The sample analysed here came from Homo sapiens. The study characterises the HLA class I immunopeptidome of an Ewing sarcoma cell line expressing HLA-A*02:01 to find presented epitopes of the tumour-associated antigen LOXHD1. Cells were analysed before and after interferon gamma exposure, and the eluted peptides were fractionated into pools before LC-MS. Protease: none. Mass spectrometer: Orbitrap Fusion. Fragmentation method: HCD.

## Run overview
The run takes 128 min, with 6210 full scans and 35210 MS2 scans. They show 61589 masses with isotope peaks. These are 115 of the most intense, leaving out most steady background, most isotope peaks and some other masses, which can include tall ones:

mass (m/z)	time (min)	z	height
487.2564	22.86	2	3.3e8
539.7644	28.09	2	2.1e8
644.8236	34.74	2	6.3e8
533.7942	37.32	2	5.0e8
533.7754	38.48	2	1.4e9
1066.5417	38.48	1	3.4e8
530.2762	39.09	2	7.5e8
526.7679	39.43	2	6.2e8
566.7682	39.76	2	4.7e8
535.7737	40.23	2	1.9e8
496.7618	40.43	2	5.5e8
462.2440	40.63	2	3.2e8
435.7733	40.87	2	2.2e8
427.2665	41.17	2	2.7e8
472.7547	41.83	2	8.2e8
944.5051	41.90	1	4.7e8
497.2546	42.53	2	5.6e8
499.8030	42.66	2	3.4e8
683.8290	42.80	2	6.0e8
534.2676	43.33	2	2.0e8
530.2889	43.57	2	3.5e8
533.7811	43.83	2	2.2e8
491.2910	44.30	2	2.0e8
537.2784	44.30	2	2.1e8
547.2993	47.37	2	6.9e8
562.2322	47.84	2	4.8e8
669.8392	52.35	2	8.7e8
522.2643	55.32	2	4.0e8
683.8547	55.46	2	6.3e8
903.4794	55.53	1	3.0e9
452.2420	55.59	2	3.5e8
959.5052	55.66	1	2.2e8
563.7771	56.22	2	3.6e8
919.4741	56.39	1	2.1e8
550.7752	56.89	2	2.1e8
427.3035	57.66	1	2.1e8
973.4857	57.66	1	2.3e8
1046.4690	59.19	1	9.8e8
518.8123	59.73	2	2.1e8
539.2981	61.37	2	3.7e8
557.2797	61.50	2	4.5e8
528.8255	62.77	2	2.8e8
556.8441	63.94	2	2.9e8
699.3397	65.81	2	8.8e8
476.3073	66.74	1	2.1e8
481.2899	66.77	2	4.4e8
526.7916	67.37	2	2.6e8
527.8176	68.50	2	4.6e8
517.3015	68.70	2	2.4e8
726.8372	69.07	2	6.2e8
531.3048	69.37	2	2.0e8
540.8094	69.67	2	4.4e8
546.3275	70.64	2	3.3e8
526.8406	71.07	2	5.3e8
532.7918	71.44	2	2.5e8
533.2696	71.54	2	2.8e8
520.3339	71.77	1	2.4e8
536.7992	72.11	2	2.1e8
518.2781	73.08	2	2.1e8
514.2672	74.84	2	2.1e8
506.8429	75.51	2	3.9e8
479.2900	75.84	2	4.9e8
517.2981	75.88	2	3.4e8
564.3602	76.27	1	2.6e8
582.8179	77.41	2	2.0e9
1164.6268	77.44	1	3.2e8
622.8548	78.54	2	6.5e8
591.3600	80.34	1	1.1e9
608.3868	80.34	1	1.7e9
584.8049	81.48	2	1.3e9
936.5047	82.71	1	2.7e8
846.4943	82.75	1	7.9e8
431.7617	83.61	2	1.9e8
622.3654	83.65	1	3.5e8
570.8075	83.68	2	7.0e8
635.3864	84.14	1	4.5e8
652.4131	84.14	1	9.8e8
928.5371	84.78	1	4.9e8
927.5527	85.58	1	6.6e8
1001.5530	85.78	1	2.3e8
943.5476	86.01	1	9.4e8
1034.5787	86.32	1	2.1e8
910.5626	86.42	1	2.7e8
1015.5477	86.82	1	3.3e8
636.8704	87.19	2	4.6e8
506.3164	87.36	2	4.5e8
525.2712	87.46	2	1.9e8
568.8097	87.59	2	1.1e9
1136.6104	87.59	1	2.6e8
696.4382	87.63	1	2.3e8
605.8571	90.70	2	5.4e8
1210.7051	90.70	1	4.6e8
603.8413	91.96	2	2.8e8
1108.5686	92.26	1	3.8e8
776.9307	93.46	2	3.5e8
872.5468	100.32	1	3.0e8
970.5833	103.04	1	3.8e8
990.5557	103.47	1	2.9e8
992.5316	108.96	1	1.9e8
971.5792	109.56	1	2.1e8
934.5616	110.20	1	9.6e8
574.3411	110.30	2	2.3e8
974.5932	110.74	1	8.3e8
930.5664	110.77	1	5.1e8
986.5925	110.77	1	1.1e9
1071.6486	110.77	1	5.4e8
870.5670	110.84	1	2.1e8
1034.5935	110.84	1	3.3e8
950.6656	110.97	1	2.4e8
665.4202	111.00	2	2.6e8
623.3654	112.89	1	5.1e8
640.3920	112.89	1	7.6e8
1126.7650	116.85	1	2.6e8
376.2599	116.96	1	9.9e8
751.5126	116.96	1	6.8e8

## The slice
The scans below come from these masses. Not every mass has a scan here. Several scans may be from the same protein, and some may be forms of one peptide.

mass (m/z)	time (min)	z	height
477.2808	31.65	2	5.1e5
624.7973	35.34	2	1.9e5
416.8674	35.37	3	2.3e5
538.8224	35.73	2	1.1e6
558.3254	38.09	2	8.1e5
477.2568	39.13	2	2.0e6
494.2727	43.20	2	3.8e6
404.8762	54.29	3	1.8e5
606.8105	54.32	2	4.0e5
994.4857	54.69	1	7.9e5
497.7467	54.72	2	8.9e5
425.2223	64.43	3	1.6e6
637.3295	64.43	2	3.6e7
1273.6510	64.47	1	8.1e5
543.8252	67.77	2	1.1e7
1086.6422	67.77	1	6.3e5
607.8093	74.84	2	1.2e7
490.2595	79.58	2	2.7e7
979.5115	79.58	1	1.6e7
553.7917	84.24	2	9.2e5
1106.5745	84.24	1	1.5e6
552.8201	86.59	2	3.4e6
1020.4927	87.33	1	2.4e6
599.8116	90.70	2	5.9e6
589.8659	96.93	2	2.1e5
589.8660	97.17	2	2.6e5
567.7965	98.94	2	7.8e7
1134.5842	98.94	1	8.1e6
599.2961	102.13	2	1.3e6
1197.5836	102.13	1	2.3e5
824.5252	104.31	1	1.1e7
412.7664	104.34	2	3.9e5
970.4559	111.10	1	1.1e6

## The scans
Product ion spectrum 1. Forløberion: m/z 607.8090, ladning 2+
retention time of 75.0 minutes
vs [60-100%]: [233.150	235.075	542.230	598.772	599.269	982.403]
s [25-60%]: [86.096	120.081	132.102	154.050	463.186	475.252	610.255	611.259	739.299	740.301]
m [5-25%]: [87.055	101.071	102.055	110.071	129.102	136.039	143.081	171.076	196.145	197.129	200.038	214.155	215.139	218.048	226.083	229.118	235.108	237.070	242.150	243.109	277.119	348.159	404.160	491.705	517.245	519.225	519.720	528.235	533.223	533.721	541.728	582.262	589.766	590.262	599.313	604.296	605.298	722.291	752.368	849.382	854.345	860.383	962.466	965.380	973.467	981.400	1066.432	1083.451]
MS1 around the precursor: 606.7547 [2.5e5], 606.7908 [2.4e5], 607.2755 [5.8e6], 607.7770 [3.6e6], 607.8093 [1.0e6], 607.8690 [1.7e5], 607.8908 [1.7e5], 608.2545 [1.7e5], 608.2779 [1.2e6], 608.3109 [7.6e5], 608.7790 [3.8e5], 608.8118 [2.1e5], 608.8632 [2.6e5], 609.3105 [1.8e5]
Likeliest peptide: QLLDEVLHTM[+15.9949]
Estimated confidence: likely
Lower-ranked matches: none
Source protein: Mothers against decapentaplegic homolog 4 (SMAD4, Q13485), if the peptide is right
Fragment annotation:
86.096 → immonium L/I
101.071 → a1
102.055 → immonium E
110.071 → immonium H
214.155 → a2
242.150 → b2
404.160 → y3
517.245 → y4
860.383 → y7
973.467 → y8
Likely also present: SM[+15.9949]LDFENQTL, 2+, precursor 607.28. Ions: y1 132.102, y2 233.150, b2 235.075, b3 348.159, b4 463.186, y4 475.252, y5 604.296, b5 610.255, b6 739.299, b8 981.400

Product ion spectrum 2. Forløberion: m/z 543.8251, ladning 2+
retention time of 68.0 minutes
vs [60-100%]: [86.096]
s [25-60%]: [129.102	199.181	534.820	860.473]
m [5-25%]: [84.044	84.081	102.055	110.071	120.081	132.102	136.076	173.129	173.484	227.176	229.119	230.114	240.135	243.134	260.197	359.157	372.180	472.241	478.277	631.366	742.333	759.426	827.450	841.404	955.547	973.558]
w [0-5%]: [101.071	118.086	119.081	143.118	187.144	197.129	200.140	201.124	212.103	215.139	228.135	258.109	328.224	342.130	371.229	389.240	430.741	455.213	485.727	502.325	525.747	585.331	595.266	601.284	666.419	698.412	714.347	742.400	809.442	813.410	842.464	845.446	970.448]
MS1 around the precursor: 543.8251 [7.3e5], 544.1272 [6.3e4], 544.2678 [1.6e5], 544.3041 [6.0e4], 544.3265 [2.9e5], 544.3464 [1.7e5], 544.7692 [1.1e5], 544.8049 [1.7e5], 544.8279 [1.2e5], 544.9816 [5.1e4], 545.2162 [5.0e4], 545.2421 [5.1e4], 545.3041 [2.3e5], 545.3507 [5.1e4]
Likeliest peptide: ILTQELEKL
Estimated confidence: near certain
Lower-ranked matches: none
Source protein: Pericentrin (PCNT, O95613)
Fragment annotation:
84.044 → immonium E-H2O
84.081 → immonium K-NH3
86.096 → immonium L/I
101.071 → immonium Q
102.055 → immonium E
132.102 → y1
187.144 → LT-CO internal
197.129 → LT-H2O internal
199.181 → a2
212.103 → TQ-H2O internal
215.139 → LT internal
227.176 → b2
230.114 → TQ internal
243.134 → EL internal
258.109 → QE internal
260.197 → y2
328.224 → b3
359.157 → TQE internal
371.229 → y3-H2O
372.180 → ELE internal
389.240 → y3
430.741 → y7++
472.241 → LTQE internal
478.277 → b8++
502.325 → y4
534.820 → p-H2O++
631.366 → y5
698.412 → b6
742.400 → y6-NH3
759.426 → y6
809.442 → b7-H2O
827.450 → b7
842.464 → y7-H2O
860.473 → y7
955.547 → b8
973.558 → y8

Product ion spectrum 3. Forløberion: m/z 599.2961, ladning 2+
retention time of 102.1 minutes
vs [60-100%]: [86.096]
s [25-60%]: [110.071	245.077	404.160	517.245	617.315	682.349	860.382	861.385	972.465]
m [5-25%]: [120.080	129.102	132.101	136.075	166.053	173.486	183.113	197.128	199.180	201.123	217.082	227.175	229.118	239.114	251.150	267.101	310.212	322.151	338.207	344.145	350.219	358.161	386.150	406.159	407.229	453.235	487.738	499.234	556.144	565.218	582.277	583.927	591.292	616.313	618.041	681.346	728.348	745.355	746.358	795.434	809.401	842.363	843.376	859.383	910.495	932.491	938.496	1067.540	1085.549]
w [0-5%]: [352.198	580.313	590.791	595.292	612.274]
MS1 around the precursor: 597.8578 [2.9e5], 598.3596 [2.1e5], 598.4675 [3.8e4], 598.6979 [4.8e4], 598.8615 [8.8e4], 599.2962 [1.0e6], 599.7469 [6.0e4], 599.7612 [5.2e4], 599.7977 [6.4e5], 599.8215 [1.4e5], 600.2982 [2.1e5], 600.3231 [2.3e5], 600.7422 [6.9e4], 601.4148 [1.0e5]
Likeliest peptide: [-17.0265]-QLLDEVLHTM[+15.9949]
Estimated confidence: near certain
Lower-ranked matches: none
Source protein: Mothers against decapentaplegic homolog 4 (SMAD4, Q13485)
Fragment annotation:
86.096 → immonium L/I
110.071 → immonium H
166.053 → y1
197.128 → a2
199.180 → LL-CO internal
201.123 → LD-CO internal
217.082 → DE-CO internal
227.175 → LL internal
229.118 → LD internal
239.114 → HT internal
245.077 → DE internal
251.150 → LH internal
267.101 → y2
310.212 → a3
338.207 → b3
344.145 → DEV internal
350.219 → VLH internal
352.198 → LHT internal
358.161 → LDE internal
386.150 → y3-H2O
404.160 → y3
453.235 → b4
499.234 → y4-H2O
517.245 → y4
582.277 → b5
616.313 → y5
681.346 → b6
745.355 → y6
860.382 → y7

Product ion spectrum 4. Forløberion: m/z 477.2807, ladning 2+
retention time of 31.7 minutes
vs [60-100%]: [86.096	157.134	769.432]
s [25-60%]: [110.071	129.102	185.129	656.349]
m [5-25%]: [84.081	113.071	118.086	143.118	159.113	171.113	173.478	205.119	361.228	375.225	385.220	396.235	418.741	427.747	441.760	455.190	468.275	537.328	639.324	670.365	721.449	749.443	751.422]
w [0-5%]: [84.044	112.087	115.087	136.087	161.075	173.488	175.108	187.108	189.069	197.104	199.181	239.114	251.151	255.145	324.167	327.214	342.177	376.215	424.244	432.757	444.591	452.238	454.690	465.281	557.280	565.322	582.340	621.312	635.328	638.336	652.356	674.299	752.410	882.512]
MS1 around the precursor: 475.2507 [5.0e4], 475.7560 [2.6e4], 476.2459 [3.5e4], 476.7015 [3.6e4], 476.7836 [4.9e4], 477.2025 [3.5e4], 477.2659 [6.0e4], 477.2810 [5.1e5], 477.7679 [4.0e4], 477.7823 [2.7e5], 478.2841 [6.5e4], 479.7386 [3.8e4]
Likeliest peptide: ALLGRTHSV
Estimated confidence: near certain
Lower-ranked matches: none
Source protein: C2 domain-containing protein 3 (C2CD3, Q4AC94)
Fragment annotation:
86.096 → immonium L/I
110.071 → immonium H
112.087 → immonium R-NH3
118.086 → y1
143.118 → LG-CO internal
157.134 → a2
171.113 → LG internal
185.129 → b2
187.108 → y2-H2O
205.119 → y2
239.114 → TH internal
324.167 → y3-H2O
327.214 → LGR internal
342.177 → y3
375.225 → b7++
376.215 → y7-H2O++
385.220 → y7++
418.741 → b8++
432.757 → y8-H2O++
441.760 → y8++
452.238 → GRTH internal
468.275 → p-H2O++
638.336 → y6-H2O
639.324 → y6-NH3
656.349 → y6
721.449 → a7
749.443 → b7
751.422 → y7-H2O
752.410 → y7-NH3
769.432 → y7
882.512 → y8

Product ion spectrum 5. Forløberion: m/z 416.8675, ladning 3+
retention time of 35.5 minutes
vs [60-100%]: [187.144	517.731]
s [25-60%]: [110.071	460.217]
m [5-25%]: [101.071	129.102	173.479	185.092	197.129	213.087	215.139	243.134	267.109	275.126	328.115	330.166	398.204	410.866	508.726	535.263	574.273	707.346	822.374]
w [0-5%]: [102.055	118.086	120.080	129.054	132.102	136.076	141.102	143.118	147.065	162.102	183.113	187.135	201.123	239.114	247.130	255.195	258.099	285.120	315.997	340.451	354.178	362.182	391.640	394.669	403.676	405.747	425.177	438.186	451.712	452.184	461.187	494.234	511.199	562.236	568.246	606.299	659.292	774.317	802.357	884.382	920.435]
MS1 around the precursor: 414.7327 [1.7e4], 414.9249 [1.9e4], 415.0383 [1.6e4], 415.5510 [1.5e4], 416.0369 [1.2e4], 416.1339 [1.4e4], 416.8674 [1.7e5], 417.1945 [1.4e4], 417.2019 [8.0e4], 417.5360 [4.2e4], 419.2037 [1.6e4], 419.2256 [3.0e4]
Likeliest peptide: TLDPDTAHHEL
Estimated confidence: near certain
Lower-ranked matches: none
Source protein: E3 ubiquitin-protein ligase TRIM38 (TRIM38, O00635)
Fragment annotation:
102.055 → immonium E
110.071 → immonium H
132.102 → y1
185.092 → DP-CO internal
187.144 → a2
197.129 → b2-H2O
213.087 → DP internal
215.139 → b2
239.114 → HE-CO internal
243.134 → y2-H2O
247.130 → HH-CO internal
267.109 → HE internal
275.126 → HH internal
328.115 → DPD internal
330.166 → b3
354.178 → y6++
398.204 → y3
410.866 → p-H2O+++
425.177 → DTAH internal
460.217 → y8++
508.726 → y9-H2O++
517.731 → y9++
535.263 → y4
574.273 → y10++
606.299 → y5
659.292 → PDTAHH internal
707.346 → y6
822.374 → y7

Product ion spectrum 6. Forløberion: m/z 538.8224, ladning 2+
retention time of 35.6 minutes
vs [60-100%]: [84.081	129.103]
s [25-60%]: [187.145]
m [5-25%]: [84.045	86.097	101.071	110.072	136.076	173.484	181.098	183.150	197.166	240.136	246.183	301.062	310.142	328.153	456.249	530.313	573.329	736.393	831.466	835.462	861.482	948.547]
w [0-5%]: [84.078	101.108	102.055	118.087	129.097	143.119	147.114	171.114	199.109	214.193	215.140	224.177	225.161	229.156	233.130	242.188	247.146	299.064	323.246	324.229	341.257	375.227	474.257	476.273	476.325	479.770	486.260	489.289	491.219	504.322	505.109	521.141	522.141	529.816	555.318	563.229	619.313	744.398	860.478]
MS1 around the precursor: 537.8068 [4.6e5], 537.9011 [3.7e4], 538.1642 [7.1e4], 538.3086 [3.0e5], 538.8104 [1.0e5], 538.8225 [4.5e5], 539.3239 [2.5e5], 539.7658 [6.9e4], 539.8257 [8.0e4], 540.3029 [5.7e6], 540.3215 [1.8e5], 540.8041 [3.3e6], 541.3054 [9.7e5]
Likeliest peptide: KIVYPTEKV
Estimated confidence: near certain
Lower-ranked matches: none
Source protein: LIM and SH3 domain protein 1 (LASP1, Q14847)
Fragment annotation:
84.045 → immonium E-H2O
84.081 → immonium K-NH3
86.097 → immonium L/I
101.108 → a1
102.055 → immonium E
118.087 → y1
136.076 → immonium Y
214.193 → a2
224.177 → b2-H2O
225.161 → b2-NH3
229.156 → y2-NH3
242.188 → b2
246.183 → y2
310.142 → PTE-H2O internal
323.246 → b3-H2O
324.229 → b3-NH3
328.153 → PTE internal
341.257 → b3
375.227 → y3
456.249 → PTEK internal
476.273 → y4
476.325 → a4
491.219 → YPTE internal
504.322 → b4
529.816 → p-H2O++
530.313 → p-NH3++
555.318 → y5-H2O
573.329 → y5
736.393 → y6
831.466 → b7
835.462 → y7
948.547 → y8

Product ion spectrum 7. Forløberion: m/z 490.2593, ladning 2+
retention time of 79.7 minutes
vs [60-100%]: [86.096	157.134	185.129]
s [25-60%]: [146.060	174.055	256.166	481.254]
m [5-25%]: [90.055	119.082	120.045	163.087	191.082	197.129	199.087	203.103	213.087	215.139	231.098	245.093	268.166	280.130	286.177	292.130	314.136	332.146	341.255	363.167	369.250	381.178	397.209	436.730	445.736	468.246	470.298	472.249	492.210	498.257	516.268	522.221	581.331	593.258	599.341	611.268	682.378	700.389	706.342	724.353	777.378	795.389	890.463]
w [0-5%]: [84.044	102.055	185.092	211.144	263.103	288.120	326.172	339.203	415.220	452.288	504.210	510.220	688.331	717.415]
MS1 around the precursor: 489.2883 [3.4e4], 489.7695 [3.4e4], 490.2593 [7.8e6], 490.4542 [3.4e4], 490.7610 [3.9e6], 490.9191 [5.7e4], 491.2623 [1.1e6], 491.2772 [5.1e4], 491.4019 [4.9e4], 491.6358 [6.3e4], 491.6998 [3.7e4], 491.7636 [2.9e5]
Likeliest peptide: TIEQYAALA
Estimated confidence: near certain
Lower-ranked matches: none
Source protein: Potassium voltage-gated channel subfamily KQT member 1 (KCNQ1, P51787)
Fragment annotation:
84.044 → immonium E-H2O
86.096 → immonium L/I
90.055 → y1
102.055 → immonium E
185.129 → y2-H2O
197.129 → b2-H2O
215.139 → b2
256.166 → y3-H2O
326.172 → b3-H2O
481.254 → p-H2O++
688.331 → b6-H2O
706.342 → b6
777.378 → b7
890.463 → b8

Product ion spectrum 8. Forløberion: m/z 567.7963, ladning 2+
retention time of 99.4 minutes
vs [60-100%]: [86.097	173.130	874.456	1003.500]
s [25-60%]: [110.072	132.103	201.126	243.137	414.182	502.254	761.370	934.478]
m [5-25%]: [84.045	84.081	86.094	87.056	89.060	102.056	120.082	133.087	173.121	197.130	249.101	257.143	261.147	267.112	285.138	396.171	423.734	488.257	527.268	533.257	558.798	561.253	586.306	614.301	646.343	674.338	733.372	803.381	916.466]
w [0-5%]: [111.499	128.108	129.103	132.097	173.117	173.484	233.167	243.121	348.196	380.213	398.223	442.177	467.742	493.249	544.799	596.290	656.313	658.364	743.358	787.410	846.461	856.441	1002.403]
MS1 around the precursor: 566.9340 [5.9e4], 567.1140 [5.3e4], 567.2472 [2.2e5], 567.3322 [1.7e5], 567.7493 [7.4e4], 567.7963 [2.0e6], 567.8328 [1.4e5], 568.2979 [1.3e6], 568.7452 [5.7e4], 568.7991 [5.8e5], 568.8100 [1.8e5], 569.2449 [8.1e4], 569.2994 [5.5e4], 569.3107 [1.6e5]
Likeliest peptide: SLFEHFIEL
Estimated confidence: near certain
Lower-ranked matches: none
Source protein: WD repeat and FYVE domain-containing protein 3 (WDFY3, Q8IZQ1)
Fragment annotation:
84.045 → immonium E-H2O
86.097 → immonium L/I
102.056 → immonium E
110.072 → immonium H
120.082 → immonium F
132.103 → y1
173.130 → a2
201.126 → b2
243.137 → y2-H2O
249.101 → EH-H2O internal
257.143 → HF-CO internal
261.147 → y2
267.112 → EH internal
285.138 → HF internal
348.196 → b3
396.171 → FEH-H2O internal
398.223 → HFI internal
414.182 → FEH internal
467.742 → y7++
493.249 → b8-H2O++
502.254 → b8++
527.268 → LFEH internal
558.798 → p-H2O++
561.253 → FEHF internal
586.306 → a5
596.290 → b5-H2O
614.301 → b5
658.364 → y5
733.372 → a6
743.358 → b6-H2O
761.370 → b6
787.410 → y6
846.461 → a7
856.441 → b7-H2O
874.456 → b7
916.466 → y7-H2O
934.478 → y7
1003.500 → b8

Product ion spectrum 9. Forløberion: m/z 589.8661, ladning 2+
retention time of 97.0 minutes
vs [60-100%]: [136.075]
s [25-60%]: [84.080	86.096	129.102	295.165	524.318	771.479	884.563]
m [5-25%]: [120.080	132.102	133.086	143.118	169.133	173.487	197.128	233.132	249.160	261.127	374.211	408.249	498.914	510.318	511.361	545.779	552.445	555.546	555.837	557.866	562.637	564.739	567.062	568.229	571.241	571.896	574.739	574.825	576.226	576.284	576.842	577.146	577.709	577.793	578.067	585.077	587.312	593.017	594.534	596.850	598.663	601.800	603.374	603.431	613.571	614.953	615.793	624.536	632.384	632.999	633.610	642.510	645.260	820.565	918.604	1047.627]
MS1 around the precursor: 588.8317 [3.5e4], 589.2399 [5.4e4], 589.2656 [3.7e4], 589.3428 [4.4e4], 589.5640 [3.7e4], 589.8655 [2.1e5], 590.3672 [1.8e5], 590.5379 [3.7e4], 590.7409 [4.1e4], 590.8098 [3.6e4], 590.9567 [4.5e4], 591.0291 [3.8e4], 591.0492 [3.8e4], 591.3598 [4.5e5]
Likeliest peptide: M[+15.9949]LLKVGILYI
Estimated confidence: near certain
Lower-ranked matches: none
Source protein: Antigen peptide transporter 1 (TAP1, Q03518)
Fragment annotation:
84.080 → immonium K-NH3
86.096 → immonium L/I
132.102 → y1
136.075 → immonium Y
197.128 → b2-CH4SO
233.132 → a2
261.127 → b2
295.165 → y2
374.211 → b3
408.249 → y3
524.318 → b9++
557.866 → p-CH4SO++
771.479 → b7
820.565 → b8-CH4SO
884.563 → b8
918.604 → y8
1047.627 → b9

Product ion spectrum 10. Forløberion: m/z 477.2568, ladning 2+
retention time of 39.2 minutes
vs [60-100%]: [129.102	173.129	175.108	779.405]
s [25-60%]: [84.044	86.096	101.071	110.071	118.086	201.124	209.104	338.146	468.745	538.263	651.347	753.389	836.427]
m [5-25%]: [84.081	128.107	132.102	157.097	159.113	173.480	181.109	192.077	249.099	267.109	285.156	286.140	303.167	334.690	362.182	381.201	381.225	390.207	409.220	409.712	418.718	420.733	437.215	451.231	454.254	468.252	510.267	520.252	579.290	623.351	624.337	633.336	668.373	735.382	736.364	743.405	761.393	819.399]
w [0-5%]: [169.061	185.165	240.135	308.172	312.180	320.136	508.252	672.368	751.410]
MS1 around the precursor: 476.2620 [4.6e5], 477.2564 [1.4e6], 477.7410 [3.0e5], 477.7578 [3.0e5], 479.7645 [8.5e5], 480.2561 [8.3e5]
Likeliest peptide: TVAHELQGV
Estimated confidence: near certain
Lower-ranked matches: none
Source protein: Pericentrin (PCNT, O95613)
Fragment annotation:
84.044 → immonium E-H2O
86.096 → immonium L/I
101.071 → immonium Q
110.071 → immonium H
118.086 → y1
157.097 → y2-H2O
173.129 → a2
175.108 → y2
181.109 → AH-CO internal
201.124 → b2
209.104 → AH internal
249.099 → HE-H2O internal
267.109 → HE internal
285.156 → y3-H2O
286.140 → y3-NH3
303.167 → y3
308.172 → VAH internal
320.136 → AHE-H2O internal
338.146 → AHE internal
381.201 → b7-H2O++
381.225 → a4
390.207 → b7++
409.220 → b4
409.712 → b8-H2O++
418.718 → b8++
437.215 → VAHE internal
451.231 → AHEL internal
468.252 → p-H2O++
468.745 → p-NH3++
508.252 → HELQ internal
510.267 → a5
520.252 → b5-H2O
538.263 → b5
623.351 → a6
633.336 → b6-H2O
651.347 → b6
735.382 → y7-H2O
736.364 → y7-NH3
751.410 → a7
753.389 → y7
761.393 → b7-H2O
779.405 → b7
819.399 → b8-NH3
836.427 → b8

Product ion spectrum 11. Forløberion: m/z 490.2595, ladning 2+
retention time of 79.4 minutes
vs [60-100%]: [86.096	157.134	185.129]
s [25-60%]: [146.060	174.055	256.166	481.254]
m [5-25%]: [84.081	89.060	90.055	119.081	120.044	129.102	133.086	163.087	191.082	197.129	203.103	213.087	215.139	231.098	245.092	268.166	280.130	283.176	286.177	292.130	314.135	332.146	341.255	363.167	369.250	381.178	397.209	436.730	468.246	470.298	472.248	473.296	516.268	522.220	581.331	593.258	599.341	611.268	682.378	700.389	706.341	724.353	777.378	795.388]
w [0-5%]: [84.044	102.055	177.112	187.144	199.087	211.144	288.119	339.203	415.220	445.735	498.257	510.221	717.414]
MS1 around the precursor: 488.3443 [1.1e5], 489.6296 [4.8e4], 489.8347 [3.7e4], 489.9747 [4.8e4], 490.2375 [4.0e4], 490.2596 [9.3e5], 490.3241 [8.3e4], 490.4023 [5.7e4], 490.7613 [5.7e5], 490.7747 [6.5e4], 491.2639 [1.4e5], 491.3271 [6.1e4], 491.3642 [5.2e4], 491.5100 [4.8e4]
The same precursor as scan 7 and at about the same time. The peaks in common include that scan's b2, b6, b7 and y1.
Likeliest peptide: TIEQYAALA
Estimated confidence: near certain
Lower-ranked matches: none
Source protein: Potassium voltage-gated channel subfamily KQT member 1 (KCNQ1, P51787)
Fragment annotation:
84.044 → immonium E-H2O
86.096 → immonium L/I
90.055 → y1
102.055 → immonium E
185.129 → y2-H2O
187.144 → a2
197.129 → b2-H2O
215.139 → b2
256.166 → y3-H2O
481.254 → p-H2O++
706.341 → b6
777.378 → b7

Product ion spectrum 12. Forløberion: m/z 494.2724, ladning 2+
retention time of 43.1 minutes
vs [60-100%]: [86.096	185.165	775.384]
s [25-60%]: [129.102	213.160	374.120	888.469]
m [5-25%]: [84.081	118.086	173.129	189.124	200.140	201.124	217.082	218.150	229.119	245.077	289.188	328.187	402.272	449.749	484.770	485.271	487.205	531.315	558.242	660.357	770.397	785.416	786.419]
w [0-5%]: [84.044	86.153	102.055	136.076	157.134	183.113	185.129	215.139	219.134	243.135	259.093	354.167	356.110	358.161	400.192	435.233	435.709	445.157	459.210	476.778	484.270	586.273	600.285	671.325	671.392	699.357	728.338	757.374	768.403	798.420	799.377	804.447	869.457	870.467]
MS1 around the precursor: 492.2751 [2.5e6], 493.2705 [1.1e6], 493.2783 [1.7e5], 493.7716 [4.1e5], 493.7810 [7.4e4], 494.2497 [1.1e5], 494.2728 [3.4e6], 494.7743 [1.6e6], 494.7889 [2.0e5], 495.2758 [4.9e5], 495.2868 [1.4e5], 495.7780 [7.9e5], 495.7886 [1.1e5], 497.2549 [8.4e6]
Likeliest peptide: VLDEEIAKA
Estimated confidence: near certain
Lower-ranked matches: none
Source protein: Microtubule-actin cross-linking factor 1, isoforms 1/2/3/4/5 (MACF1, Q9UPN3)
Fragment annotation:
84.044 → immonium E-H2O
84.081 → immonium K-NH3
86.096 → immonium L/I
102.055 → immonium E
157.134 → IA-CO internal
185.129 → IA internal
185.165 → a2
200.140 → y2-H2O
201.124 → y2-NH3
213.160 → b2
215.139 → EI-CO internal
217.082 → DE-CO internal
218.150 → y2
229.119 → LD internal
243.135 → EI internal
245.077 → DE internal
259.093 → EE internal
289.188 → y3
328.187 → b3
356.110 → DEE-H2O internal
358.161 → LDE internal
374.120 → DEE internal
402.272 → y4
449.749 → b8++
485.271 → p-H2O++
487.205 → LDEE internal
531.315 → y5
586.273 → b5
660.357 → y6
699.357 → b6
757.374 → y7-H2O
770.397 → b7
775.384 → y7
870.467 → y8-H2O
888.469 → y8

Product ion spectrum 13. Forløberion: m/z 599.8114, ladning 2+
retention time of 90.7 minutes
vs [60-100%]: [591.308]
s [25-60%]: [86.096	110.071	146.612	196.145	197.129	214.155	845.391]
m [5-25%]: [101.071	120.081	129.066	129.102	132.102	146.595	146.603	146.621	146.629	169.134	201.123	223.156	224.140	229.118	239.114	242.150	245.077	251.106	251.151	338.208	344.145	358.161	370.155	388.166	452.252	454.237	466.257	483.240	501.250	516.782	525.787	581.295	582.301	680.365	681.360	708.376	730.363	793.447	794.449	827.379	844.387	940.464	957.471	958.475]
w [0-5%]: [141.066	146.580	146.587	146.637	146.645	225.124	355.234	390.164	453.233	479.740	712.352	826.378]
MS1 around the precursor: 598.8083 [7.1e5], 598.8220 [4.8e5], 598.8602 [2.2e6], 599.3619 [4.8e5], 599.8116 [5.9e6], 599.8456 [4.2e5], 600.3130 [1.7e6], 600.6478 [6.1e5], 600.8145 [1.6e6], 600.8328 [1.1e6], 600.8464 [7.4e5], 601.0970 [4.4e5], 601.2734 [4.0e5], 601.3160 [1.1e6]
Likeliest peptide: QLLDEVLHTM
Estimated confidence: near certain
Lower-ranked matches: none
Source protein: Mothers against decapentaplegic homolog 4 (SMAD4, Q13485)
Fragment annotation:
86.096 → immonium L/I
101.071 → a1
110.071 → immonium H
201.123 → LD-CO internal
214.155 → a2
223.156 → LH-CO internal
224.140 → b2-H2O
225.124 → b2-NH3
229.118 → LD internal
239.114 → HT internal
242.150 → b2
245.077 → DE internal
251.106 → y2
251.151 → LH internal
338.208 → b3-NH3
344.145 → DEV internal
355.234 → b3
358.161 → LDE internal
370.155 → y3-H2O
388.166 → y3
452.252 → b4-H2O
453.233 → b4-NH3
483.240 → y4-H2O
501.250 → y4
581.295 → b5-H2O
680.365 → b6-H2O
793.447 → b7-H2O
826.378 → y7-H2O
844.387 → y7
957.471 → y8

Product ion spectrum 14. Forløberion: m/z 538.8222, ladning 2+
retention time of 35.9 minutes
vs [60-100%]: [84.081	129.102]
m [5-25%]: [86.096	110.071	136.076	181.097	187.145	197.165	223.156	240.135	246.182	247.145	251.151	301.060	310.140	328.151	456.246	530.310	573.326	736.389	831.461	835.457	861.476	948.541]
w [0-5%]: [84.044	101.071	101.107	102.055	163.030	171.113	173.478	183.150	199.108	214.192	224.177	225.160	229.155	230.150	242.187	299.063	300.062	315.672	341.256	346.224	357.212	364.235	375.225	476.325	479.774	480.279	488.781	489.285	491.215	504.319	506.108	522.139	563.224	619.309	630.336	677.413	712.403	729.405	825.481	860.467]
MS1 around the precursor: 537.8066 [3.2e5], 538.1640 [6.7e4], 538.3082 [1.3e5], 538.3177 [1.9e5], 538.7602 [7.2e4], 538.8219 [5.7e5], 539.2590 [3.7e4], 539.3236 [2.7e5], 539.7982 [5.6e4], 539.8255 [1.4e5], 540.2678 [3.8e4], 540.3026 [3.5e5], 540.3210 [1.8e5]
Same precursor as scan 6 and at about the same time. The peaks in common include that scan's b4, b7, y2, y3, y5, y6, y7 and y8.
Likeliest peptide: KIVYPTEKV
Estimated confidence: near certain
Lower-ranked matches: none
Source protein: LIM and SH3 domain protein 1 (LASP1, Q14847)
Fragment annotation:
84.044 → immonium E-H2O
84.081 → immonium K-NH3
86.096 → immonium L/I
101.107 → a1
102.055 → immonium E
136.076 → immonium Y
214.192 → a2
224.177 → b2-H2O
225.160 → b2-NH3
229.155 → y2-NH3
242.187 → b2
246.182 → y2
310.140 → PTE-H2O internal
328.151 → PTE internal
341.256 → b3
357.212 → y3-H2O
375.225 → y3
456.246 → PTEK internal
476.325 → a4
480.279 → b8++
491.215 → YPTE internal
504.319 → b4
530.310 → p-NH3++
573.326 → y5
736.389 → y6
831.461 → b7
835.457 → y7
948.541 → y8
Likely also present: HLIHEVTKV, 2+, precursor 538.32. Ions: b2 251.151, b3 364.235, b5 630.336, y6 712.403, b6 729.405, y7 825.481

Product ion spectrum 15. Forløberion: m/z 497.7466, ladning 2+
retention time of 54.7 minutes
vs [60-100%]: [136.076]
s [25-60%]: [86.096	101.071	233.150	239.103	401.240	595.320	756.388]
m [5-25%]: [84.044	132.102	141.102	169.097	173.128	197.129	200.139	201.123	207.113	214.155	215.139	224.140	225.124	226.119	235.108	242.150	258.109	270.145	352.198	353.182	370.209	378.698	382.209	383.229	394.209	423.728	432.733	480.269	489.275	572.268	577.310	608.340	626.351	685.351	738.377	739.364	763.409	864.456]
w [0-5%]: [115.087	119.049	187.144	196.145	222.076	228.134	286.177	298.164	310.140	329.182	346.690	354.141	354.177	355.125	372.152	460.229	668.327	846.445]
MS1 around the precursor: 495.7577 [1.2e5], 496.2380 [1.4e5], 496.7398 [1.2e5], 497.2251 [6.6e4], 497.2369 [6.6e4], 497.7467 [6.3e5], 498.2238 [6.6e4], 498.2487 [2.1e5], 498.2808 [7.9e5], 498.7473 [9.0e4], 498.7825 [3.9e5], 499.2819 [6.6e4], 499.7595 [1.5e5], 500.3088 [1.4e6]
Likeliest peptide: SLQENIAYG
Estimated confidence: near certain
Lower-ranked matches: none
Source protein: Antigen peptide transporter 1 (TAP1, Q03518)
Fragment annotation:
84.044 → immonium E-H2O
86.096 → immonium L/I
101.071 → immonium Q
136.076 → immonium Y
173.128 → a2
201.123 → b2
239.103 → y2
310.140 → y3
329.182 → b3
354.141 → QEN-H2O internal
372.152 → QEN internal
572.268 → b5
668.327 → b6-NH3
685.351 → b6
738.377 → b7-H2O
739.364 → b7-NH3
756.388 → b7
Likely also present: QLQPQPATL, 2+, precursor 498.28. Ions: y1 132.102, y2 233.150, b2 242.150, b3 370.209, y4 401.240, b5 595.320, y6 626.351, b7 763.409, b8 864.456

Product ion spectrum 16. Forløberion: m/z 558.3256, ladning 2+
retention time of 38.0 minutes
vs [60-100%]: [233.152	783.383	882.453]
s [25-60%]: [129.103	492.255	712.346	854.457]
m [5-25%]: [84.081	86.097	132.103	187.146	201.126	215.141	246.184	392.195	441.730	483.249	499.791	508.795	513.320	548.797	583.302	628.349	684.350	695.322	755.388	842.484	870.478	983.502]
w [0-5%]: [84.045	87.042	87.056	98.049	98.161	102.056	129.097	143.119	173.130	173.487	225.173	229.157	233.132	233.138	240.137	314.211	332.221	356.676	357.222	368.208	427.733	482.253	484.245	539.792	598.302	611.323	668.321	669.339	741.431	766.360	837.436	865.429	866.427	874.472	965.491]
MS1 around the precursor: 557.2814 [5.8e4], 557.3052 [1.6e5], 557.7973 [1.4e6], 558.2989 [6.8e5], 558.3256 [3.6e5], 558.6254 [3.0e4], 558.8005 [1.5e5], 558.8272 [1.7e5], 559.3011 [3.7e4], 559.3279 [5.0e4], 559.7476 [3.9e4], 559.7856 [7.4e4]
Likeliest peptide: RLKDDLEKV
Estimated confidence: very likely
Lower-ranked matches: none
Source protein: Pericentrin (PCNT, O95613)
Fragment annotation:
84.045 → immonium E-H2O
84.081 → immonium K-NH3
86.097 → immonium L/I
102.056 → immonium E
229.157 → y2-NH3
246.184 → y2
357.222 → y3-H2O
499.791 → b8++
513.320 → b4
611.323 → b5-NH3
628.349 → b5
741.431 → b6
842.484 → a7
870.478 → b7

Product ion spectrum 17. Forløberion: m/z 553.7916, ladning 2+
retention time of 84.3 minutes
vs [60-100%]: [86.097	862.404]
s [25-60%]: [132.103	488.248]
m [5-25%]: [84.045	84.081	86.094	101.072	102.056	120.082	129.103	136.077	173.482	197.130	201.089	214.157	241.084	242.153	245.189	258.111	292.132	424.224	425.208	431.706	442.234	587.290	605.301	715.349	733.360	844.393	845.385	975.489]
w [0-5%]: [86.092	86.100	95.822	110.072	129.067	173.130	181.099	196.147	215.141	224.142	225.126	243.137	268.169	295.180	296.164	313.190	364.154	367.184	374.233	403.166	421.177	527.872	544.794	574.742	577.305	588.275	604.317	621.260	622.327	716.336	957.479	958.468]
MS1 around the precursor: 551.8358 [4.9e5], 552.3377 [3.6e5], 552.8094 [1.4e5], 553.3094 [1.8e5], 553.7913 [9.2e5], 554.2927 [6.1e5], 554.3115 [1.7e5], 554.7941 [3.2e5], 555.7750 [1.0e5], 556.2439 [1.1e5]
Likeliest peptide: QLAEYQELL
Estimated confidence: near certain
Lower-ranked matches: none
Source protein: Lamin-B2 (LMNB2, Q03252)
Fragment annotation:
84.045 → immonium E-H2O
86.097 → immonium L/I
101.072 → a1
102.056 → immonium E
132.103 → y1
136.077 → immonium Y
201.089 → AE internal
214.157 → a2
215.141 → EL-CO internal
224.142 → b2-H2O
225.126 → b2-NH3
242.153 → b2
243.137 → EL internal
245.189 → y2
258.111 → QE internal
292.132 → YQ internal
295.180 → b3-H2O
296.164 → b3-NH3
313.190 → b3
364.154 → AEY internal
374.233 → y3
403.166 → EYQ-H2O internal
421.177 → EYQ internal
424.224 → b4-H2O
425.208 → b4-NH3
442.234 → b4
544.794 → p-H2O++
577.305 → a5
587.290 → b5-H2O
588.275 → b5-NH3
605.301 → b5
715.349 → b6-H2O
716.336 → b6-NH3
733.360 → b6
844.393 → b7-H2O
845.385 → b7-NH3
862.404 → b7
957.479 → b8-H2O
958.468 → b8-NH3
975.489 → b8

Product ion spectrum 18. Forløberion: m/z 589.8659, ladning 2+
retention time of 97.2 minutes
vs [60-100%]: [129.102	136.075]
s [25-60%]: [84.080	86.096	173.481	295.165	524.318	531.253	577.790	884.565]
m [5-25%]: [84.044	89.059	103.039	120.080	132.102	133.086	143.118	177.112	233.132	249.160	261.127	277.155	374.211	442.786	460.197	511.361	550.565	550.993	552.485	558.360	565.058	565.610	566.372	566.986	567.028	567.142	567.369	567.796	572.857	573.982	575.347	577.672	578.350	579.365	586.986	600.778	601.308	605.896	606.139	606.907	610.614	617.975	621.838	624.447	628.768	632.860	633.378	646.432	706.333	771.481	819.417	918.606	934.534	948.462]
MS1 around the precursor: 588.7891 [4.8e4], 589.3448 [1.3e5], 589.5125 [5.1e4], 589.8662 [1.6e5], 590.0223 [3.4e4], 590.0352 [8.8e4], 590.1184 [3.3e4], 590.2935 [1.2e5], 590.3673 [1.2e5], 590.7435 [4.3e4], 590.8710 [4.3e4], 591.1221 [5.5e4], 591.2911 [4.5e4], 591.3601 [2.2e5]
The same precursor as scan 9 and at about the same time. Recurring here: scan 9's b2, b3, b7, b8, b9++, y1, y2 and y8.
Likeliest peptide: M[+15.9949]LLKVGILYI
Estimated confidence: near certain
Lower-ranked matches: none
Source protein: Antigen peptide transporter 1 (TAP1, Q03518)
Fragment annotation:
84.080 → immonium K-NH3
86.096 → immonium L/I
132.102 → y1
136.075 → immonium Y
233.132 → a2
261.127 → b2
277.155 → y2-H2O
295.165 → y2
374.211 → b3
442.786 → b8++
524.318 → b9++
578.350 → y5
771.481 → b7
884.565 → b8
918.606 → y8

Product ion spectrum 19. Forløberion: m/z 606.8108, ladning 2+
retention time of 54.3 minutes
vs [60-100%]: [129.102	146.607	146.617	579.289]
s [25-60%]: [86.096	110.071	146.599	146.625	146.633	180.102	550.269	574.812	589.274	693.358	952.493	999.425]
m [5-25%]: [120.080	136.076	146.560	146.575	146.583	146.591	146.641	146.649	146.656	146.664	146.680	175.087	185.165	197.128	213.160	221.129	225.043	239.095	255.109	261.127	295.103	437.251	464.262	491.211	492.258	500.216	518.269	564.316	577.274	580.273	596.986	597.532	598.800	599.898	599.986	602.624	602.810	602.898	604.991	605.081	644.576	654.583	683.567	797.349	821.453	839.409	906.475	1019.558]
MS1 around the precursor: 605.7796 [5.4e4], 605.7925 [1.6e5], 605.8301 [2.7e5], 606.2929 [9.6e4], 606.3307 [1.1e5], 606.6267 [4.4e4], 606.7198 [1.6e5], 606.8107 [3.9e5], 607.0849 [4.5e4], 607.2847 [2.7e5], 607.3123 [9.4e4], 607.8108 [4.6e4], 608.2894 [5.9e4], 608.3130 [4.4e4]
Likeliest peptide: IM[+15.9949]MKEFERL
Estimated confidence: very likely
Lower-ranked matches: none
Source protein: Leucine-zipper-like transcriptional regulator 1 (LZTR1, Q8N653)
Fragment annotation:
86.096 → immonium L/I
120.080 → immonium F
197.128 → b2-CH4SO
261.127 → b2
518.269 → y8-CH4SO++
550.269 → y8++
564.316 → y4
574.812 → p-CH4SO++
693.358 → y5
821.453 → y6
952.493 → y7

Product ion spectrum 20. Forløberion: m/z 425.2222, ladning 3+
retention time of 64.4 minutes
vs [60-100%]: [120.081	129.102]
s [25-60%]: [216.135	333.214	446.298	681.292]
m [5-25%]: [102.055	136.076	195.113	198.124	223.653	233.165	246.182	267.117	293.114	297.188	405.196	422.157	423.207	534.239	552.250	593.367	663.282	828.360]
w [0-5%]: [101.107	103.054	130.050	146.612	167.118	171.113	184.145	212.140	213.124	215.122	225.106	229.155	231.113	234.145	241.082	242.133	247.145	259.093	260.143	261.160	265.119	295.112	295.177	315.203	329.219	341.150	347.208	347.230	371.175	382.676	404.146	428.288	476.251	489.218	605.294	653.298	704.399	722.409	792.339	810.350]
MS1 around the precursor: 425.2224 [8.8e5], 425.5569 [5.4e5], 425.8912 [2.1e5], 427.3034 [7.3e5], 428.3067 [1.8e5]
Likeliest peptide: KMYEEFLSKV
Estimated confidence: near certain
Lower-ranked matches: none
Source protein: cAMP-dependent protein kinase type I-alpha regulatory subunit (PRKAR1A, P10644) (or a close relative)
Fragment annotation:
101.107 → a1
102.055 → immonium E
120.081 → immonium F
136.076 → immonium Y
198.124 → SK-H2O internal
216.135 → SK internal
223.653 → y4++
229.155 → y2-NH3
233.165 → FL-CO internal
241.082 → EE-H2O internal
242.133 → b2-H2O
246.182 → y2
259.093 → EE internal
260.143 → b2
261.160 → FL internal
265.119 → YE-CO internal
267.117 → MY-CO internal
293.114 → YE internal
295.112 → MY internal
297.188 → y5++
315.203 → y3-H2O
329.219 → LSK internal
333.214 → y3
341.150 → b5++
404.146 → YEE-H2O internal
405.196 → b3-H2O
422.157 → YEE internal
423.207 → b3
428.288 → y4-H2O
446.298 → y4
534.239 → b4-H2O
552.250 → b4
593.367 → y5
653.298 → a5
663.282 → b5-H2O
681.292 → b5
704.399 → y6-H2O
722.409 → y6
810.350 → b6-H2O
828.360 → b6

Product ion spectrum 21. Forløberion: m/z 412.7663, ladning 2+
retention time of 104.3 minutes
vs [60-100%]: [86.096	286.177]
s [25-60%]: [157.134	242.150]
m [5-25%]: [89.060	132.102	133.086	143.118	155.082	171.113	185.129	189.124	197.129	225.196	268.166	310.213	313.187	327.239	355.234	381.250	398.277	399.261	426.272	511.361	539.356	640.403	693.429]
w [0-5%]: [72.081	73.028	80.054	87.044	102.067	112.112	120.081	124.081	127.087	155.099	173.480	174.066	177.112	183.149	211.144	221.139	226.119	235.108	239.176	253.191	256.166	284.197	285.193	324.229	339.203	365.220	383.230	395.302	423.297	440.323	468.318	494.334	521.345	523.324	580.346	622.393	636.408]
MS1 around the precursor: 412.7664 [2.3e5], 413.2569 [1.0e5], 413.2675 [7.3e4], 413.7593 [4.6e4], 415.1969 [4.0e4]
Likeliest peptide: ALGLALPGL
Estimated confidence: very likely
Lower-ranked matches: none
Source protein: Antigen peptide transporter 1 (TAP1, Q03518)
Fragment annotation:
86.096 → immonium L/I
127.087 → PG-CO internal
132.102 → y1
155.082 → PG internal
157.134 → a2
171.113 → y2-H2O
183.149 → LP-CO internal
185.129 → b2
189.124 → y2
211.144 → LP internal
242.150 → b3
268.166 → y3-H2O
284.197 → LGL internal
286.177 → y3
327.239 → a4
339.203 → ALPG internal
355.234 → b4
381.250 → y4-H2O
398.277 → a5
399.261 → y4
426.272 → b5
511.361 → a6
521.345 → b6-H2O
539.356 → b6
636.408 → b7
640.403 → y7
693.429 → b8

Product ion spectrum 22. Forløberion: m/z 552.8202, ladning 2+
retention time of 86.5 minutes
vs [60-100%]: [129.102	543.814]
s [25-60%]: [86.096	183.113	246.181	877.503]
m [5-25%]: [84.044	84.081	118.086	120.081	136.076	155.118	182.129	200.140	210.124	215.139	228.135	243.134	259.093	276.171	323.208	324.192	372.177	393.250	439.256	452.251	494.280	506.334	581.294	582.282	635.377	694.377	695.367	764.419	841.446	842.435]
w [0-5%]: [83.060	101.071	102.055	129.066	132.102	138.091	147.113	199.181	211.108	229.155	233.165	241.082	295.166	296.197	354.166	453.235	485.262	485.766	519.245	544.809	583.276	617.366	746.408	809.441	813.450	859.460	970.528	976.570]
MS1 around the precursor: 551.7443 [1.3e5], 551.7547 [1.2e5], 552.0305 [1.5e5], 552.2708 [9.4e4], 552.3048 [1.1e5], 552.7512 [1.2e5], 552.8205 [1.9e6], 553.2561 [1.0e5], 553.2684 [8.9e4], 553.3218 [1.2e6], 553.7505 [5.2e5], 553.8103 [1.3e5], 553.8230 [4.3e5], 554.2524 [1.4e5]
Likeliest peptide: QVLEELFKV
Estimated confidence: near certain
Lower-ranked matches: none
Source protein: WD repeat and FYVE domain-containing protein 3 (WDFY3, Q8IZQ1)
Fragment annotation:
84.044 → immonium E-H2O
84.081 → immonium K-NH3
86.096 → immonium L/I
101.071 → a1
102.055 → immonium E
118.086 → y1
120.081 → immonium F
200.140 → a2
210.124 → b2-H2O
211.108 → b2-NH3
215.139 → LE-CO internal
228.135 → b2
229.155 → y2-NH3
241.082 → EE-H2O internal
243.134 → LE internal
246.181 → y2
259.093 → EE internal
276.171 → FK internal
323.208 → b3-H2O
324.192 → b3-NH3
354.166 → LEE-H2O internal
372.177 → LEE internal
393.250 → y3
439.256 → y7++
452.251 → b4-H2O
453.235 → b4-NH3
485.262 → LEEL internal
485.766 → b8-NH3++
494.280 → b8++
506.334 → y4
519.245 → EELF internal
543.814 → p-H2O++
581.294 → b5-H2O
582.282 → b5-NH3
617.366 → y5-H2O
635.377 → y5
694.377 → b6-H2O
695.367 → b6-NH3
746.408 → y6-H2O
764.419 → y6
841.446 → b7-H2O
842.435 → b7-NH3
859.460 → b7
877.503 → y7
970.528 → b8-NH3
976.570 → y8

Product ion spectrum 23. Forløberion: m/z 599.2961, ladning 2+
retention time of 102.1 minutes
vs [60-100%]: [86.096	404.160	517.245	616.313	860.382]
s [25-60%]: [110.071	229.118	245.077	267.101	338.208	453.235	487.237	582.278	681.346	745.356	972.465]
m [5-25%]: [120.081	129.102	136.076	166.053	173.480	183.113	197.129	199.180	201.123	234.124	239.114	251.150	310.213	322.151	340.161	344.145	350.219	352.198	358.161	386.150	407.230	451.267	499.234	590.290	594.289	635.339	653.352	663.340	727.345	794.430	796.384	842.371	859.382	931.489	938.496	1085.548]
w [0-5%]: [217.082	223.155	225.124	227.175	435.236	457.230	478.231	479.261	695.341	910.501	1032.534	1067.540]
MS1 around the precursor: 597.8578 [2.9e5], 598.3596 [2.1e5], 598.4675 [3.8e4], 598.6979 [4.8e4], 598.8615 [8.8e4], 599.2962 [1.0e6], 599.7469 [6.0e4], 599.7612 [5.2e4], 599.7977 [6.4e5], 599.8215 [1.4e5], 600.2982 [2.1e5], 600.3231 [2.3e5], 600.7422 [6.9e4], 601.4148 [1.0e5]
The same precursor as scan 3 and at about the same time. Recurring here: that scan's b6, y1, y2, y3, y4, y5, y6 and y7.
Likeliest peptide: [-17.0265]-QLLDEVLHTM[+15.9949]
Estimated confidence: near certain
Lower-ranked matches: none
Source protein: Mothers against decapentaplegic homolog 4 (SMAD4, Q13485)
Fragment annotation:
86.096 → immonium L/I
110.071 → immonium H
166.053 → y1
197.129 → a2
199.180 → LL-CO internal
201.123 → LD-CO internal
217.082 → DE-CO internal
223.155 → LH-CO internal
225.124 → b2
227.175 → LL internal
229.118 → LD internal
239.114 → HT internal
245.077 → DE internal
251.150 → LH internal
267.101 → y2
310.213 → a3
338.208 → b3
340.161 → y3-CH4SO
344.145 → DEV internal
350.219 → VLH internal
352.198 → LHT internal
358.161 → LDE internal
386.150 → y3-H2O
404.160 → y3
451.267 → VLHT internal
453.235 → b4
457.230 → LDEV internal
478.231 → y8-H2O++
479.261 → EVLH internal
487.237 → y8++
499.234 → y4-H2O
517.245 → y4
582.278 → b5
590.290 → p-H2O++
616.313 → y5
653.352 → a6
663.340 → b6-H2O
681.346 → b6
727.345 → y6-H2O
745.356 → y6
794.430 → b7
796.384 → y7-CH4SO
842.371 → y7-H2O
860.382 → y7
931.489 → b8
1032.534 → b9

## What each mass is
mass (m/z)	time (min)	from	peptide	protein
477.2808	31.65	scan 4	ALLGRTHSV	C2CD3
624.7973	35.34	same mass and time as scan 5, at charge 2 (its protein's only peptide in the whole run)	TLDPDTAHHEL	TRIM38 (rests on one peptide)
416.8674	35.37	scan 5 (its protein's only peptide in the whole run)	TLDPDTAHHEL	TRIM38 (rests on one peptide)
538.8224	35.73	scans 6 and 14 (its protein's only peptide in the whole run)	KIVYPTEKV	LASP1 (rests on one peptide)
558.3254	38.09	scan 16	RLKDDLEKV	PCNT
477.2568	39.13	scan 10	TVAHELQGV	PCNT
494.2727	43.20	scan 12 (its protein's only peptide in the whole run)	VLDEEIAKA	MACF1 (rests on one peptide)
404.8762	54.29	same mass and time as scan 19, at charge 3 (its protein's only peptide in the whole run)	IM[+15.9949]MKEFERL	LZTR1 (rests on one peptide)
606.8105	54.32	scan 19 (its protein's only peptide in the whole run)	IM[+15.9949]MKEFERL	LZTR1 (rests on one peptide)
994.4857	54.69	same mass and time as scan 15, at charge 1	SLQENIAYG	TAP1
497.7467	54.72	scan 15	SLQENIAYG	TAP1
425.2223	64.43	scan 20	KMYEEFLSKV	PRKAR1A (or a close relative)
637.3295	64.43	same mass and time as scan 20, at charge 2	KMYEEFLSKV	PRKAR1A (or a close relative)
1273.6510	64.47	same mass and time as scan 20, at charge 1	KMYEEFLSKV	PRKAR1A (or a close relative)
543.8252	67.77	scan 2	ILTQELEKL	PCNT
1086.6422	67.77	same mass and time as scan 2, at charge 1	ILTQELEKL	PCNT
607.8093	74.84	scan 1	QLLDEVLHTM[+15.9949] (uncertain)	SMAD4, if the peptide is right
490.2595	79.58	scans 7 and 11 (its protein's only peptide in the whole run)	TIEQYAALA	KCNQ1 (rests on one peptide)
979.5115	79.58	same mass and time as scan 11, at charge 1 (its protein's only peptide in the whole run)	TIEQYAALA	KCNQ1 (rests on one peptide)
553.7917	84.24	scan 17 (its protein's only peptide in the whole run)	QLAEYQELL	LMNB2 (rests on one peptide)
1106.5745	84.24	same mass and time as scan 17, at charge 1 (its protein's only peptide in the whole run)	QLAEYQELL	LMNB2 (rests on one peptide)
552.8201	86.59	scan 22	QVLEELFKV	WDFY3
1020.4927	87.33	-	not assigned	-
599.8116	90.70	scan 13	QLLDEVLHTM	SMAD4
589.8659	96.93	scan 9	M[+15.9949]LLKVGILYI	TAP1
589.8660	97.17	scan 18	M[+15.9949]LLKVGILYI	TAP1
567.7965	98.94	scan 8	SLFEHFIEL	WDFY3
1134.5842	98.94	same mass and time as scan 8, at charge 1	SLFEHFIEL	WDFY3
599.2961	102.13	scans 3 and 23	[-17.0265]-QLLDEVLHTM[+15.9949]	SMAD4
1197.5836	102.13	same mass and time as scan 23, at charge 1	[-17.0265]-QLLDEVLHTM[+15.9949]	SMAD4
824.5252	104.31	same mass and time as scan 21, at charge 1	ALGLALPGL	TAP1
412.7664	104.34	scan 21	ALGLALPGL	TAP1
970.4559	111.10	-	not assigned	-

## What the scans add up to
- Scans 2, 10 and 16: 3 peptides of Pericentrin (PCNT, O95613). These scans cover residues 711-719, 1011-1019 and 1045-1053 of its 3336 residues.
- Scans 8 and 22: 2 peptides of WD repeat and FYVE domain-containing protein 3 (WDFY3, Q8IZQ1). These scans cover residues 1518-1526 and 2213-2221 of its 3526 residues.
- Scans 9, 15, 18 and 21: 3 peptides of Antigen peptide transporter 1 (TAP1, Q03518). These scans cover residues 102-110, 420-429 and 594-602 of its 748 residues.